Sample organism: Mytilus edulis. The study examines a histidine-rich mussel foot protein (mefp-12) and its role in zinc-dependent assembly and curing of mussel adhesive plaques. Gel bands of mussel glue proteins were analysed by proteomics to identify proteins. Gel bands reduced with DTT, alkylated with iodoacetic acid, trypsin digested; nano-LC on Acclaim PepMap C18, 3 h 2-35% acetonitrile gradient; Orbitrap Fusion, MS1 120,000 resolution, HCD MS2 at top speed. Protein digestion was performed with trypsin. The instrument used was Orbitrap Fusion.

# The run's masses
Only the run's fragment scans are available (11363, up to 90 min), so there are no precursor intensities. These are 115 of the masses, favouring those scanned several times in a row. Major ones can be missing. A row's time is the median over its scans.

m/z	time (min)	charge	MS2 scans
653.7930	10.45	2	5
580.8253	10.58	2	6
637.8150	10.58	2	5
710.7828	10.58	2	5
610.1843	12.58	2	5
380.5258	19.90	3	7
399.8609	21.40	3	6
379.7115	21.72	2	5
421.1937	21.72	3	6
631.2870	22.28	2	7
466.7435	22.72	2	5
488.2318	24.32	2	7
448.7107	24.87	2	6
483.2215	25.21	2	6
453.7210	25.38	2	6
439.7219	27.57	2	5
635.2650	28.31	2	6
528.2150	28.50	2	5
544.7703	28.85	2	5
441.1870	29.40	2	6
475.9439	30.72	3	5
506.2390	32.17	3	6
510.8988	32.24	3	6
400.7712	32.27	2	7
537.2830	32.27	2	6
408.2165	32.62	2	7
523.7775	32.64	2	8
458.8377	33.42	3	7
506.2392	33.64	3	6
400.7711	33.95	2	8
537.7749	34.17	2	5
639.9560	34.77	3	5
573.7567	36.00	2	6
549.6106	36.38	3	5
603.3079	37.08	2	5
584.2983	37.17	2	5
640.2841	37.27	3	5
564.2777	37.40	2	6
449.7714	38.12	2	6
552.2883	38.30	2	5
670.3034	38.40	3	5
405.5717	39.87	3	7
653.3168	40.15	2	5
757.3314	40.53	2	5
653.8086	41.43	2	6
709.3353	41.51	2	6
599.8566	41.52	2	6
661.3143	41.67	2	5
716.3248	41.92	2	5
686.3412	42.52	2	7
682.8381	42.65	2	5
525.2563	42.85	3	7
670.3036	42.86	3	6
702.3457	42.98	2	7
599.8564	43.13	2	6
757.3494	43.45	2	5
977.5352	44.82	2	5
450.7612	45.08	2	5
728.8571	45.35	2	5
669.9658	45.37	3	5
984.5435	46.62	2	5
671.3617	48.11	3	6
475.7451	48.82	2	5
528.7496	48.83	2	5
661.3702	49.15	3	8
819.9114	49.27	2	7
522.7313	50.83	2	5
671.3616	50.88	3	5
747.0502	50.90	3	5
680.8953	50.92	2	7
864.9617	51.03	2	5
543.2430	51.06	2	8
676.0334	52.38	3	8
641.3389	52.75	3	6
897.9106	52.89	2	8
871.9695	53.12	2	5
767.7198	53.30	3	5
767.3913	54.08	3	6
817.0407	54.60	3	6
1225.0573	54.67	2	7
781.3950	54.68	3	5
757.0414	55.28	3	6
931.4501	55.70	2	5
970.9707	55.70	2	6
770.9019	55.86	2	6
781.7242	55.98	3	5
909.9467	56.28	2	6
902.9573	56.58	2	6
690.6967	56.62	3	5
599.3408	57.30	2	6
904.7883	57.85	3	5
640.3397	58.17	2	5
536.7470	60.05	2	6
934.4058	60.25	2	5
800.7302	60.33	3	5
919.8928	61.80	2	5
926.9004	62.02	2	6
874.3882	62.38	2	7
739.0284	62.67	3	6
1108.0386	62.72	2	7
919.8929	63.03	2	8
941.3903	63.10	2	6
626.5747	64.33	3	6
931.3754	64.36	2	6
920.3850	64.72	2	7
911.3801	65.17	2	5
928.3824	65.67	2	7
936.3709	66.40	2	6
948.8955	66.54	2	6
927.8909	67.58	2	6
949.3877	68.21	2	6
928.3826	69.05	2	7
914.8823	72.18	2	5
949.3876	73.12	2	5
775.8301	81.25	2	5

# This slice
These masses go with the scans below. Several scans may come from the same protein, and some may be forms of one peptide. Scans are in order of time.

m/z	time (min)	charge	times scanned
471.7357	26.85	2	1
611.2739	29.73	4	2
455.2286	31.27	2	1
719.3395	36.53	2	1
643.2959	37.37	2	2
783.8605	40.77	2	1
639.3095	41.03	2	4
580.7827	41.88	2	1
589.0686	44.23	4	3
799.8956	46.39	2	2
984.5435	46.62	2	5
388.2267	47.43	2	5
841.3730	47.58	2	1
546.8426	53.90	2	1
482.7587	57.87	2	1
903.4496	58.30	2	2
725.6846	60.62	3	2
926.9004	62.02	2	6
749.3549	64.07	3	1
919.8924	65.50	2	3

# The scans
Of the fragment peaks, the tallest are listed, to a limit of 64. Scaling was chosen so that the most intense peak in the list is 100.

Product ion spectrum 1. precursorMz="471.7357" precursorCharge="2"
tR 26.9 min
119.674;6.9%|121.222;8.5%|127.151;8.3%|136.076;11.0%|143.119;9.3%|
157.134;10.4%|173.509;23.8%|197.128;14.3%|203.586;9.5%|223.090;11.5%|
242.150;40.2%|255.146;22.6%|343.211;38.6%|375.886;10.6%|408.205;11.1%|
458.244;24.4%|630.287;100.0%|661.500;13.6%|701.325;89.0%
Call: AGLAGDDAPR
ID confidence: probable, 90%
From: a variant or close relative of ACTB_G1 (MEDL_51363, A0A8S3U9V1)
Peak assignments:
ion	m/z
y3	343.211
y6	630.287
y7	701.325
b3	242.150
y2-NH3	255.146

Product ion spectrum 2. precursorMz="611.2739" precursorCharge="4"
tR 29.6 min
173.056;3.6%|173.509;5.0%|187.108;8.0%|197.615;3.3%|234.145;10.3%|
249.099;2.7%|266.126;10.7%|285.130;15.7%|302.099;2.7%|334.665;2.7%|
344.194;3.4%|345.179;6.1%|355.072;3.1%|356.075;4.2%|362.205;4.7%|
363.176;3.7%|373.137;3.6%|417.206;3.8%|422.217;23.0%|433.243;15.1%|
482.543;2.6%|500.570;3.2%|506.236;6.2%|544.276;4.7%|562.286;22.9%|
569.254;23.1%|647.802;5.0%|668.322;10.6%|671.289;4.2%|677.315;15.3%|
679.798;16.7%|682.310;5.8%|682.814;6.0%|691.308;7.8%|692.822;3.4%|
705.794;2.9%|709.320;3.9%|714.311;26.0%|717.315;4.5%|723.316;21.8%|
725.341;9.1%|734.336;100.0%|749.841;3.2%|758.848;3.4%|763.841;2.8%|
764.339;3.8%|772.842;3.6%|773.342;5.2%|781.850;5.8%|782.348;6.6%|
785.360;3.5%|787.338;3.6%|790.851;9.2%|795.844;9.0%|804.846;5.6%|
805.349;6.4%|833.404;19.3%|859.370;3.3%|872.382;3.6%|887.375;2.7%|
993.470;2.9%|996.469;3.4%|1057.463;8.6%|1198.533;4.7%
Call: HQGVM(+15.99)VGMGQKDC(+58.01)YVGDEAQSK via the M+1 peak
ID confidence: probable, 90%
From: a variant or close relative of ACTB_G1 (MEDL_51363, A0A8S3U9V1)
Peak assignments:
ion	m/z
y2	234.145
y3	362.205
y4	433.243
y5	562.286
y6	677.315
y7	734.336
y8	833.404
y8²⁺	417.206
y9	996.469
y16²⁺	887.375
b2	266.126
b4	422.217
b5	569.254
b5²⁺	285.130
b6	668.322
b6²⁺	334.665
b7	725.341
b7²⁺	363.176
b13³⁺	482.543
y3-H2O	344.194
y3-NH3	345.179
y5-H2O	544.276
y7-NH3	717.315
b2-NH3	249.099
int. GD	173.056
int. GDE	302.099
int. GDEA	373.137

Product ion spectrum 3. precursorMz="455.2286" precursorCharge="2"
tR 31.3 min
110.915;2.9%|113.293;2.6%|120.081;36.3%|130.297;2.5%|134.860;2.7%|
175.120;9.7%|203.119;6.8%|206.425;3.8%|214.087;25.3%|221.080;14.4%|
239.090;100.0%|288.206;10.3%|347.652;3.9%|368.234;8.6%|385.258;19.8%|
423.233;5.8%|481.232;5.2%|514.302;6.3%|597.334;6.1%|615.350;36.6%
Call: FM(+15.99)TEPIR
ID confidence: secure, 99%
From: RNA helicase (MEDL_40489, A0A8S3T0M3)
Peak assignments:
ion	m/z
y1	175.120
y2	288.206
y3	385.258
y4	514.302
y5	615.350
y3-NH3	368.234
y5-H2O	597.334
prec-CH4SO²⁺	423.233
Imm-F	120.081

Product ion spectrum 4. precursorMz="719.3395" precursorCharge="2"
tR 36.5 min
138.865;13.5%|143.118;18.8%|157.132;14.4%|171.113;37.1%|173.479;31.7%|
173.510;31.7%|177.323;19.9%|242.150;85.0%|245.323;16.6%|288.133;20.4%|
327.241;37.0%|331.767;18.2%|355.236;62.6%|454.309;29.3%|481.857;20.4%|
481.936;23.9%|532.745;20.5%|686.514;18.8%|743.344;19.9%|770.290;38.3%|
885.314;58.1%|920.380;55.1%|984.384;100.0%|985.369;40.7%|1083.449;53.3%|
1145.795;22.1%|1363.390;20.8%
Call: VAALVVDNGSGM(+15.99)C(+58.01)K
ID confidence: probable, 90%
From: ACTB_G1 (MEDL_51363, A0A8S3U9V1)
Peak assignments:
ion	m/z
y7	770.290
y8	885.314
y9	984.384
y10	1083.449
b2	171.113
b3	242.150
b4	355.236
b5	454.309
y9-CH4SO	920.380
a2	143.118
a4	327.241

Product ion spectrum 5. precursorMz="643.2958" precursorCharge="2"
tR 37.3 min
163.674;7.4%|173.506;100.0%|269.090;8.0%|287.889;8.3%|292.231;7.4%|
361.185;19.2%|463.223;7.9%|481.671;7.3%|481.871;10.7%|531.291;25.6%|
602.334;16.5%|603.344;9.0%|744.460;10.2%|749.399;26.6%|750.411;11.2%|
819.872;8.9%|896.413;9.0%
Call: SGGSTM(+15.99)FAGIADR
ID confidence: probable, 90%
From: a variant or close relative of ACTB_G1 (MEDL_51363, A0A8S3U9V1)
Peak assignments:
ion	m/z
y3	361.185
y5	531.291
y6	602.334
y7	749.399

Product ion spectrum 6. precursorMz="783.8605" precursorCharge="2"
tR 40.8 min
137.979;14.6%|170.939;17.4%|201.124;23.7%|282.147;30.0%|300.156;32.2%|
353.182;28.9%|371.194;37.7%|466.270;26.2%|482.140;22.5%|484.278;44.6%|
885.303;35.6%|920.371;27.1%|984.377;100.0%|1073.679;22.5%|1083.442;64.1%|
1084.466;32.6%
Against scan 4, this peptide measures about 129.04 Da heavier. Shared peaks include scan 4's y8, y9 and y10. Shifted by that mass: scan 4's b2 to 300.156 (b3 here), b3 to 371.194 (b4 here), b4 to 484.278 (b5 here).
Call: EVAALVVDNGSGM(+15.99)C(+58.01)K
ID confidence: probable, 90%
From: ACTB_G1 (MEDL_51363, A0A8S3U9V1)
Peak assignments:
ion	m/z
y8	885.303
y9	984.377
y10	1083.442
b3	300.156
b4	371.194
b5	484.278
b3-H2O	282.147
b4-H2O	353.182
b5-H2O	466.270
a2	201.124

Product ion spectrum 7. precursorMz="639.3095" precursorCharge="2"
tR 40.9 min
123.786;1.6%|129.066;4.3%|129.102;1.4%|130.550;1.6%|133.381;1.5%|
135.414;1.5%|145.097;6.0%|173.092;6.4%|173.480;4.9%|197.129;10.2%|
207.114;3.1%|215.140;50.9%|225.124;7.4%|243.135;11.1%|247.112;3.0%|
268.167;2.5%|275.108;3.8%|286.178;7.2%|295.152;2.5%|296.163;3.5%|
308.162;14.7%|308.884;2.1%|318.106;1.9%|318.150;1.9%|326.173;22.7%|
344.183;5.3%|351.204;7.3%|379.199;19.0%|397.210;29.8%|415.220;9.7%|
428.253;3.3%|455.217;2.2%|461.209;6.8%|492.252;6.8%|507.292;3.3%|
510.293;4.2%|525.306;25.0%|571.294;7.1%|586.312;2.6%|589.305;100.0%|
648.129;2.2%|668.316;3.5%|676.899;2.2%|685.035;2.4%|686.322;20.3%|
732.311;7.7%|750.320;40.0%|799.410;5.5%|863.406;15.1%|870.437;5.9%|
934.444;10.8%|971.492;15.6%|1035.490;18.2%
Call: EITALC(+58.01)PPTM(+15.99)K
ID confidence: secure, 99%
From: a variant or close relative of ACTB_G1 (MEDL_51363, A0A8S3U9V1)
Peak assignments:
ion	m/z
y4	492.252
y5	589.305
y5²⁺	295.152
y6	750.320
y7	863.406
y8	934.444
y9	1035.490
b2	243.135
b3	344.183
b4	415.220
y1-H2O	129.102
y4-CH4SO	428.253
y5-CH4SO	525.306
y5-H2O	571.294
y6-CH4SO	686.322
y6-H2O	732.311
y7-CH4SO	799.410
y9-CH4SO	971.492
b2-H2O	225.124
b3-H2O	326.173
b4-H2O	397.210
b5-H2O	510.293
a2	215.140
int. TA-CO	145.097
int. TA	173.092
int. LC(+58.01)-CO	247.112
int. ITA-H2O	268.167
int. LC(+58.01)	275.108
int. ITA	286.178
int. PPT	296.163

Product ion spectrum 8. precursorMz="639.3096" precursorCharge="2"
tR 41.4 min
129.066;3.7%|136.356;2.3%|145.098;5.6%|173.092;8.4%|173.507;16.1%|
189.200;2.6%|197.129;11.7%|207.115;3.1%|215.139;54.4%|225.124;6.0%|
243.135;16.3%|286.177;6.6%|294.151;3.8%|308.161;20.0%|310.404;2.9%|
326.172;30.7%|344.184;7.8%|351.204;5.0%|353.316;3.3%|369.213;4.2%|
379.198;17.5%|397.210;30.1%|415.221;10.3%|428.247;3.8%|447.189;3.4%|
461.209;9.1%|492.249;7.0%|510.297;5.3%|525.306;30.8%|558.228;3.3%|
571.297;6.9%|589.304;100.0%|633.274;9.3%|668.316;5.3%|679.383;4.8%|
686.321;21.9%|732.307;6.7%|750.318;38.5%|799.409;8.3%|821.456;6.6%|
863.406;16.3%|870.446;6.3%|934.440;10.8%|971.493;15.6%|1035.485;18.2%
Same precursor as scan 7 and at about the same time. Recurring here: that scan's b3, b4, y4, y5, y6, y7, y8 and y9.
Call: EITALC(+58.01)PPTM(+15.99)K
ID confidence: secure, 99%
From: a variant or close relative of ACTB_G1 (MEDL_51363, A0A8S3U9V1)
Peak assignments:
ion	m/z
y2	294.151
y4	492.249
y5	589.304
y6	750.318
y7	863.406
y8	934.440
y9	1035.485
b2	243.135
b3	344.184
b4	415.221
y5-CH4SO	525.306
y5-H2O	571.297
y6-CH4SO	686.321
y6-H2O	732.307
y7-CH4SO	799.409
y8-CH4SO	870.446
y9-CH4SO	971.493
b2-H2O	225.124
b3-H2O	326.172
b4-H2O	397.210
b5-H2O	510.297
a2	215.139
int. TA-CO	145.098
int. TA	173.092
int. ITA	286.177
int. TALC(+58.01)	447.189

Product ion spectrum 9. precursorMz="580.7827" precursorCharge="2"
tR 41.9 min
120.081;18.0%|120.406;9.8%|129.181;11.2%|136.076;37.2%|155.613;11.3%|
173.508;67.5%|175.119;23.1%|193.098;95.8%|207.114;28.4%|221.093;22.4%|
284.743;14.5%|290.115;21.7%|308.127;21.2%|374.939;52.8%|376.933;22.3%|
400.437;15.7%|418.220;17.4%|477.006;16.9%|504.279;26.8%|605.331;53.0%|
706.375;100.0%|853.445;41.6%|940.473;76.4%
Call: GYSFTTTVER
ID confidence: secure, 99%
From: a variant or close relative of ACTB_G1 (MEDL_51363, A0A8S3U9V1)
Peak assignments:
ion	m/z
y1	175.119
y4	504.279
y5	605.331
y6	706.375
y7	853.445
y8	940.473
b2	221.093
b3	308.127
y7-H2O²⁺	418.220
b3-H2O	290.115
a2	193.098
Imm-F	120.081
Imm-Y	136.076

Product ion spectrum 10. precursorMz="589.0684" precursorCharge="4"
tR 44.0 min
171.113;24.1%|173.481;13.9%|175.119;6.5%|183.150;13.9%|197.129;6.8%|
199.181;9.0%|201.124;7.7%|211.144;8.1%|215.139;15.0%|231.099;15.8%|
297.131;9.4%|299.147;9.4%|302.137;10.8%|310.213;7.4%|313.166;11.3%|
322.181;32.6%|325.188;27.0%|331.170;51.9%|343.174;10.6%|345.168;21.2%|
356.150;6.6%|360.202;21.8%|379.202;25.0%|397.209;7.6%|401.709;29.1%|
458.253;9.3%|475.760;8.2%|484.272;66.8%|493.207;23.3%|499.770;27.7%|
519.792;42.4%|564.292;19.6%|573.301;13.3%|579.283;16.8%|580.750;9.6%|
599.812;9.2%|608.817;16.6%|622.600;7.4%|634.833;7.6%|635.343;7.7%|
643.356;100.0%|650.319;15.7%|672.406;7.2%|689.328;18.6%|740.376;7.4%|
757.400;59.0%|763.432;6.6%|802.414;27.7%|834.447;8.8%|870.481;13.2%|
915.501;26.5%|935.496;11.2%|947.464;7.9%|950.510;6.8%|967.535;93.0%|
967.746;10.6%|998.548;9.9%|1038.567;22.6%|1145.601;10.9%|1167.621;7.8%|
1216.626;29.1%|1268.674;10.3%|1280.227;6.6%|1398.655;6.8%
Call: VAPEEHPVLLTEAPLNPK(+58.01)ANR
ID confidence: favoured, 75%
From: ACTB_G1 (MEDL_51363, A0A8S3U9V1), if the peptide is right
Peak assignments:
ion	m/z
y1	175.119
y3	360.202
y5	643.356
y5²⁺	322.181
y6	757.400
y6²⁺	379.202
y7	870.481
y8	967.535
y8²⁺	484.272
y9	1038.567
y9²⁺	519.792
y10	1167.621
y11	1268.674
y11²⁺	634.833
b2	171.113
b4	397.209
y3-NH3	343.174
y6-NH3	740.376
y8-NH3	950.510
y8-NH3²⁺	475.760
int. PL-CO	183.150
int. PV	197.129
int. PL	211.144
int. LT	215.139
int. TE	231.099
int. TEA	302.137
int. PVL	310.213
int. PLN	325.188
int. PEE	356.150
int. PEEH	493.207
int. PEEHPV	689.328

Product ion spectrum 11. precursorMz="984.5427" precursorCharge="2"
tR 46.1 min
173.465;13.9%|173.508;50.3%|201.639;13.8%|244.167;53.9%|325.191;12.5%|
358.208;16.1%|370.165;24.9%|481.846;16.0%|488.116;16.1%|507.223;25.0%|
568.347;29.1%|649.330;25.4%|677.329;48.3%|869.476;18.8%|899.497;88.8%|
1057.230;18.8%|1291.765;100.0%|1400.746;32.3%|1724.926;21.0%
Call: VAPE(+14.02)EHPVLLTEAPLNPK
ID confidence: outside chance, 20%
Alternative assignments: VAPEE(+14.02)HPVLLTEAPLNPK - outside chance, 20%
From: ACTB_G1 (MEDL_51363, A0A8S3U9V1), if the peptide is right
Peak assignments (best match):
ion	m/z
y2	244.167
y3	358.208
y5	568.347
y8	869.476
y12	1291.765
y16²⁺	899.497
b6	677.329
b13	1400.746
b16	1724.926
a6	649.330
int. PLN	325.191
int. PE(+14.02)EH	507.223

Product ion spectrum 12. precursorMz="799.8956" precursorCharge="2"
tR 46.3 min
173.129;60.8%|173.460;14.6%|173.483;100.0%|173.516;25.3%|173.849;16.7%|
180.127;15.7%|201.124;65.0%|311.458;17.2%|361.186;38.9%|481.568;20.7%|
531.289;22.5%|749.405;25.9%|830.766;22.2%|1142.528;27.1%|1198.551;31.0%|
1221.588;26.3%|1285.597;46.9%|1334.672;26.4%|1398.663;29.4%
Compared with scan 5, the neutral mass is about 313.20 Da heavier. The peaks in common include scan 5's y3, y5 and y7.
Call: TVLSGGSTM(+15.99)FAGIADR
ID confidence: probable, 90%
From: a variant or close relative of ACTB_G1 (MEDL_51363, A0A8S3U9V1)
Peak assignments:
ion	m/z
y3	361.186
y5	531.289
y7	749.405
y12	1198.551
y13	1285.597
y14	1398.663
b2	201.124
y13-CH4SO	1221.588
y14-CH4SO	1334.672
a2	173.129

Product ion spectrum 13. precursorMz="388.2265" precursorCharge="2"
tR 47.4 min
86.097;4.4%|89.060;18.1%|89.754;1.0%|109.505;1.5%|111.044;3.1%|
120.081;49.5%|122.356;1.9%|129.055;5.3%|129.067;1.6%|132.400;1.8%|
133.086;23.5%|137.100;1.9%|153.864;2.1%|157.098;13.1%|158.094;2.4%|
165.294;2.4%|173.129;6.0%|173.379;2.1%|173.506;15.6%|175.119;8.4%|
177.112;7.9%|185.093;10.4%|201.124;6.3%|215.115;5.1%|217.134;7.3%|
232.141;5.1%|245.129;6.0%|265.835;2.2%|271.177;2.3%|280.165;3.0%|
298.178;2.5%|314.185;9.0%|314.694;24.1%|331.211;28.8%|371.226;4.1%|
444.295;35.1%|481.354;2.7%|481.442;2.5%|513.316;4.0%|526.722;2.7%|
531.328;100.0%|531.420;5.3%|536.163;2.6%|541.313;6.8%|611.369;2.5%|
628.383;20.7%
Call: FPSIVGR
ID confidence: secure, 99%
From: ACTB_G1 (MEDL_51363, A0A8S3U9V1)
Peak assignments:
ion	m/z
y1	175.119
y2	232.141
y3	331.211
y4	444.295
y5	531.328
y6	628.383
y6²⁺	314.694
b2	245.129
y1-NH3	158.094
y2-NH3	215.115
y3-NH3	314.185
y5-H2O	513.316
a2	217.134
int. VG	157.098
int. SI-CO	173.129
int. PS	185.093
int. SI	201.124
int. PSI-H2O	280.165
int. PSI	298.178
Imm-L/I	86.097
Imm-F	120.081

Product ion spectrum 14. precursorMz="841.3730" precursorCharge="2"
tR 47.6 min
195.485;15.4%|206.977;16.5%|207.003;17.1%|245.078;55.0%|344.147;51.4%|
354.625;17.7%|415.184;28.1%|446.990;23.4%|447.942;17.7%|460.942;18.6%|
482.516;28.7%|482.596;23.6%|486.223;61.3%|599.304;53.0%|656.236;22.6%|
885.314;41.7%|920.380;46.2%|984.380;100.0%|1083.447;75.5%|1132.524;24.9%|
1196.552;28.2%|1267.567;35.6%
Relative to scan 6, this peptide measures about 115.03 Da heavier. Shared peaks include scan 6's y8, y9 and y10. Moved by the same mass: scan 6's b3 to 415.184 (b4 here), b4 to 486.223 (b5 here), b5 to 599.304 (b6 here).
Call: DEVAALVVDNGSGM(+15.99)C(+58.01)K
ID confidence: secure, 99%
From: ACTB_G1 (MEDL_51363, A0A8S3U9V1)
Peak assignments:
ion	m/z
y6	656.236
y8	885.314
y9	984.380
y10	1083.447
y11	1196.552
y12	1267.567
b2	245.078
b3	344.147
b4	415.184
b5	486.223
b6	599.304
y9-CH4SO	920.380

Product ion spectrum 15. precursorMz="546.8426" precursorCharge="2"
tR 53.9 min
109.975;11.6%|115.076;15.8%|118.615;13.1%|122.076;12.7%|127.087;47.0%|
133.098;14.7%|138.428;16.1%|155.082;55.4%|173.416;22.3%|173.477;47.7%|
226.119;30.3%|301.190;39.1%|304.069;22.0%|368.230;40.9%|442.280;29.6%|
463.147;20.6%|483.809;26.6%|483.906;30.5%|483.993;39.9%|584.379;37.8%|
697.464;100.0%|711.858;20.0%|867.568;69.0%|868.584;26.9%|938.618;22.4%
Call: GPAGIIGLIGPK
ID confidence: probable, 90%
From: Precollagen P (preCol-P, O16161)
Peak assignments:
ion	m/z
y3	301.190
y6	584.379
y7	697.464
y9	867.568
b2	155.082
b3	226.119
a2	127.087

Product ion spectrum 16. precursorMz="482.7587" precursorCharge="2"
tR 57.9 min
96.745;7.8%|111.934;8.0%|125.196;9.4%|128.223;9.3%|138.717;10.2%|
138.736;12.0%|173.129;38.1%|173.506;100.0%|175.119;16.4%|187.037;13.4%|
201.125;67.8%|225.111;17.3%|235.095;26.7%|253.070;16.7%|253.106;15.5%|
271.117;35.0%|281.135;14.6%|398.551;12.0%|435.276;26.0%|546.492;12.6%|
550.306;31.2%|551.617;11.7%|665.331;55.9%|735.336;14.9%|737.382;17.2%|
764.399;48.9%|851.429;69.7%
Call: LSVDDFLR
ID confidence: secure, 99%
From: MAO (MEDL_9310, A0A8S3QDR5)
Peak assignments:
ion	m/z
y1	175.119
y3	435.276
y4	550.306
y5	665.331
y6	764.399
y7	851.429
b2	201.125
a2	173.129

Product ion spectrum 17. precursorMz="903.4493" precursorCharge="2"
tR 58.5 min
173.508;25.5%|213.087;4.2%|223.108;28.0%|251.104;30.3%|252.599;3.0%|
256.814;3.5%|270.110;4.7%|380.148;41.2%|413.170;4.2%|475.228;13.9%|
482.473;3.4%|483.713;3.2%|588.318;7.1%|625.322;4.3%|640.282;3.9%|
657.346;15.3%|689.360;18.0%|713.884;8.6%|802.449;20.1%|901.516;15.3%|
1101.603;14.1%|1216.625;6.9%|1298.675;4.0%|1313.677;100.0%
Call: SYELPDGT(+27.99)LITIGNER
ID confidence: probable, 85%
From: a variant or close relative of ACTB_G1 (MEDL_51363, A0A8S3U9V1)
Peak assignments:
ion	m/z
y4	475.228
y5	588.318
y6	689.360
y7	802.449
y10	1101.603
y11	1216.625
y12	1313.677
y12²⁺	657.346
y13²⁺	713.884
b2	251.104
b3	380.148
a2	223.108
int. PD	213.087
int. PDG	270.110
int. PDGT(+27.99)LI	625.322

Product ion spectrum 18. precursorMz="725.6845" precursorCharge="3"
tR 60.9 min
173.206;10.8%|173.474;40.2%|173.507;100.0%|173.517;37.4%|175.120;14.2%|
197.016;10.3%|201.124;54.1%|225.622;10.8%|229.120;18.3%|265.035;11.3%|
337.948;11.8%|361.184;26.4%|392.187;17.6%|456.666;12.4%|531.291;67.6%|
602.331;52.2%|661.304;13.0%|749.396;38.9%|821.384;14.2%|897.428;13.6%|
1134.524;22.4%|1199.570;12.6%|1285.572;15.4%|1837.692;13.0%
Against scan 12, this peptide measures about 576.26 Da heavier. Recurring here: scan 12's y3, y5, y7 and y13.
Call: DLYANTVLSGGSTM(+15.99)FAGIADR
ID confidence: probable, 90%
From: a variant or close relative of ACTB_G1 (MEDL_51363, A0A8S3U9V1)
Peak assignments:
ion	m/z
y1	175.120
y3	361.184
y5	531.291
y6	602.331
y7	749.396
y13	1285.572
b2	229.120
b3	392.187
a2	201.124

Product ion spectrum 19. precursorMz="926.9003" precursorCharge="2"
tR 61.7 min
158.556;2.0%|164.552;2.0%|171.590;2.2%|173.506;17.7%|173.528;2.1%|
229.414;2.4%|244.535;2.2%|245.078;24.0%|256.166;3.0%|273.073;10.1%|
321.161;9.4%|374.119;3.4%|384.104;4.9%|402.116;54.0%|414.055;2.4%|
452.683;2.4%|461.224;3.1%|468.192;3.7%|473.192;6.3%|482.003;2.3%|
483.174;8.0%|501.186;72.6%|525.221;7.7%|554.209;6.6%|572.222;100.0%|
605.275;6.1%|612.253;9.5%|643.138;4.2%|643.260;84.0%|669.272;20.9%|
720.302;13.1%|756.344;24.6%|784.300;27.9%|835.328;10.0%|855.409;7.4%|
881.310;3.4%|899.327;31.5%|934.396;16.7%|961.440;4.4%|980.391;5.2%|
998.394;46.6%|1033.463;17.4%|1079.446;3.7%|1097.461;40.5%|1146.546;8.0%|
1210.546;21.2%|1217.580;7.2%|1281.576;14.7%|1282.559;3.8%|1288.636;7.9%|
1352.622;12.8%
Call: (+42.01)-DEDVAAIVIDNGSGM(+15.99)C(+58.01)K
ID confidence: uncertain, 45%
Alternative assignments: (+42.01)-DEDVAALVIDNGSGM(+15.99)C(+58.01)K - uncertain, 45%
From: a variant or close relative of ACTB_G1 (MEDL_51363, A0A8S3U9V1)
Peak assignments (best match):
ion	m/z
y9	998.394
y10	1097.461
y11	1210.546
y12	1281.576
y13	1352.622
b3	402.116
b4	501.186
b5	572.222
b6	643.260
b7	756.344
b8	855.409
y9-CH4SO	934.396
y9-H2O	980.391
y10-CH4SO	1033.463
y10-H2O	1079.446
y11-CH4SO	1146.546
y12-CH4SO	1217.580
b3-H2O	384.104
b4-H2O	483.174
b5-H2O	554.209
a3	374.119
a4	473.192
int. ED	245.078
int. AAI	256.166

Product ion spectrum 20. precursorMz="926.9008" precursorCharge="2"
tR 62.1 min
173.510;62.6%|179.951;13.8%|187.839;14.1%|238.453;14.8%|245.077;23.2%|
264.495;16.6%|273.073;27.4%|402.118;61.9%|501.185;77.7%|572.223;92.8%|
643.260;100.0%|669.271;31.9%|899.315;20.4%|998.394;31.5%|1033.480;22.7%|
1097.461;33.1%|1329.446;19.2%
Call: (+42.01)-DEDVAAIVIDNGSGM(+15.99)C(+58.01)K
ID confidence: uncertain, 45%
Alternative assignments: (+42.01)-DEDVAALVIDNGSGM(+15.99)C(+58.01)K - uncertain, 45%
From: a variant or close relative of ACTB_G1 (MEDL_51363, A0A8S3U9V1)
Peak assignments (best match):
ion	m/z
y9	998.394
y10	1097.461
b3	402.118
b4	501.185
b5	572.223
b6	643.260
int. ED	245.077

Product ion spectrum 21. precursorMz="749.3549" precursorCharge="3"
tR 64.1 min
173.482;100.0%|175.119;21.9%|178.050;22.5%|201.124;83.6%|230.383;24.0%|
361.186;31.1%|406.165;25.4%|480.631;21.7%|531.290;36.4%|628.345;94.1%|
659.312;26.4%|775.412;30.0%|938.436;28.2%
Call: DLYSN(+0.98)IMLSGGSTMFPGIADR
ID confidence: probable, 90%
From: a variant or close relative of ACTB_G1 (MEDL_51363, A0A8S3U9V1)
Peak assignments:
ion	m/z
y1	175.119
y3	361.186
y5	531.290
y6	628.345
y7	775.412
a2	201.124

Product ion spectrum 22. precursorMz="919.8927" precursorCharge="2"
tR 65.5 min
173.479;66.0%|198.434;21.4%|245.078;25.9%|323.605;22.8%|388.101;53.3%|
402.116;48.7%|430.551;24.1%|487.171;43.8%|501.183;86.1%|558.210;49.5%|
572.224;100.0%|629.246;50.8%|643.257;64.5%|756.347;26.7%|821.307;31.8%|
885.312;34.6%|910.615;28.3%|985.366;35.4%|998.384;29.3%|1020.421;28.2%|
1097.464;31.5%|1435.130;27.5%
Call: (+27.99)-DEDVAAIVIDNGSGM(+15.99)C(+58.01)K
ID confidence: outside chance, 20%
Alternative assignments: (+27.99)-DEDVAALVIDNGSGM(+15.99)C(+58.01)K - outside chance, 20%
From: a variant or close relative of ACTB_G1 (MEDL_51363, A0A8S3U9V1), if the peptide is right
Peak assignments (best match):
ion	m/z
y8	885.312
y9	998.384
y10	1097.464
b3	388.101
b4	487.171
b5	558.210
b6	629.246
a2	245.078

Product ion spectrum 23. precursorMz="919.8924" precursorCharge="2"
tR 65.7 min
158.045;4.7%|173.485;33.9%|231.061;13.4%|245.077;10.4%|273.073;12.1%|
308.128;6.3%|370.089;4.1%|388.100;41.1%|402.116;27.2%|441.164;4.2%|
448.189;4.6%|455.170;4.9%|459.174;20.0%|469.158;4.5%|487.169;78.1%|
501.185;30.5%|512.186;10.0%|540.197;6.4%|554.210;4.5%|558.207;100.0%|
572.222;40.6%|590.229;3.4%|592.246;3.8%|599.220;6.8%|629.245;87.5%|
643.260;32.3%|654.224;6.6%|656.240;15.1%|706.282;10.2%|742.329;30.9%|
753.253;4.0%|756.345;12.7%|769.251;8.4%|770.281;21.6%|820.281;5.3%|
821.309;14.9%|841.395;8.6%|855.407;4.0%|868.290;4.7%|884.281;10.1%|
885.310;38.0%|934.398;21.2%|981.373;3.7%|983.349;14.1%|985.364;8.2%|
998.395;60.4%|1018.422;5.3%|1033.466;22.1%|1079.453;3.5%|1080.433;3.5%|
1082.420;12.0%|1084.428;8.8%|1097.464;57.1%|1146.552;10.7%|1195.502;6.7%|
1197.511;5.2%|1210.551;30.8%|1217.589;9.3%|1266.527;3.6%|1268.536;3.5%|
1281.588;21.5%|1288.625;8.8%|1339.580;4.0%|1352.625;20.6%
Call: (+27.99)-DEDVAAIVIDNGSGM(+15.99)C(+58.01)K
ID confidence: uncertain, 45%
Alternative assignments: (+27.99)-DEDVAALVIDNGSGM(+15.99)C(+58.01)K - uncertain, 45%
From: a variant or close relative of ACTB_G1 (MEDL_51363, A0A8S3U9V1)
Peak assignments (best match):
ion	m/z
y2	308.128
y4	512.186
y5	599.220
y6	656.240
y7	770.281
y8	885.310
y9	998.395
y10	1097.464
y11	1210.551
y12	1281.588
y13	1352.625
b2	273.073
b3	388.100
b4	487.169
b5	558.207
b6	629.245
b7	742.329
b8	841.395
y4-CH4SO	448.189
y6-CH4SO	592.246
y7-CH4SO	706.282
y7-NH3	753.253
y8-CH4SO	821.309
y8-NH3	868.290
y9-CH4SO	934.398
y9-NH3	981.373
y10-CH4SO	1033.466
y10-H2O	1079.453
y10-NH3	1080.433
y11-CH4SO	1146.552
y12-CH4SO	1217.589
y13-CH4SO	1288.625
b3-H2O	370.089
b4-H2O	469.158
b5-H2O	540.197
a2	245.077
a4	459.174

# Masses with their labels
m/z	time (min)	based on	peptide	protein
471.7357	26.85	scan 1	AGLAGDDAPR	a variant or close relative of ACTB_G1 (A0A8S3U9V1)
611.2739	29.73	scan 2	HQGVM(+15.99)VGMGQKDC(+58.01)YVGDEAQSK via the M+1 peak	a variant or close relative of ACTB_G1 (A0A8S3U9V1)
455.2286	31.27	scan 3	FM(+15.99)TEPIR	RNA helicase (A0A8S3T0M3)
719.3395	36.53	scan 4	VAALVVDNGSGM(+15.99)C(+58.01)K	ACTB_G1 (A0A8S3U9V1)
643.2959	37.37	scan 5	SGGSTM(+15.99)FAGIADR	a variant or close relative of ACTB_G1 (A0A8S3U9V1)
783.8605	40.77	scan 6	EVAALVVDNGSGM(+15.99)C(+58.01)K	ACTB_G1 (A0A8S3U9V1)
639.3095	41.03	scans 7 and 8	EITALC(+58.01)PPTM(+15.99)K	a variant or close relative of ACTB_G1 (A0A8S3U9V1)
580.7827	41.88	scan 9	GYSFTTTVER	a variant or close relative of ACTB_G1 (A0A8S3U9V1)
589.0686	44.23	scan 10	VAPEEHPVLLTEAPLNPK(+58.01)ANR (uncertain)	ACTB_G1 (A0A8S3U9V1), if the peptide is right
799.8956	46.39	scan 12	TVLSGGSTM(+15.99)FAGIADR	a variant or close relative of ACTB_G1 (A0A8S3U9V1)
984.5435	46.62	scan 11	VAPE(+14.02)EHPVLLTEAPLNPK (only a guess)	ACTB_G1 (A0A8S3U9V1), if the peptide is right
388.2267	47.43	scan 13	FPSIVGR	ACTB_G1 (A0A8S3U9V1)
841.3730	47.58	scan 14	DEVAALVVDNGSGM(+15.99)C(+58.01)K	ACTB_G1 (A0A8S3U9V1)
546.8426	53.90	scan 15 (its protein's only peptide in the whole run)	GPAGIIGLIGPK	preCol-P (rests on one peptide)
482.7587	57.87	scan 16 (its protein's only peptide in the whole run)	LSVDDFLR	MAO (A0A8S3QDR5) (rests on one peptide)
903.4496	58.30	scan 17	SYELPDGT(+27.99)LITIGNER	a variant or close relative of ACTB_G1 (A0A8S3U9V1)
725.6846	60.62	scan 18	DLYANTVLSGGSTM(+15.99)FAGIADR	a variant or close relative of ACTB_G1 (A0A8S3U9V1)
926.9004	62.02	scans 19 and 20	(+42.01)-DEDVAAIVIDNGSGM(+15.99)C(+58.01)K (I or L uncertain)	a variant or close relative of ACTB_G1 (A0A8S3U9V1)
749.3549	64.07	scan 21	DLYSN(+0.98)IMLSGGSTMFPGIADR	a variant or close relative of ACTB_G1 (A0A8S3U9V1)
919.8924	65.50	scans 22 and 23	(+27.99)-DEDVAAIVIDNGSGM(+15.99)C(+58.01)K (I or L uncertain)	a variant or close relative of ACTB_G1 (A0A8S3U9V1)

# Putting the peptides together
- Scans 1, 2, 4, 5, 6, 7, 8, 9, 12, 13, 14, 17, 18, 19, 20, 21 and 23: 14 peptides of ACTB_G1 (MEDL_51363, A0A8S3U9V1) or of its close relatives. Scans 10, 11 and 22 may belong here too.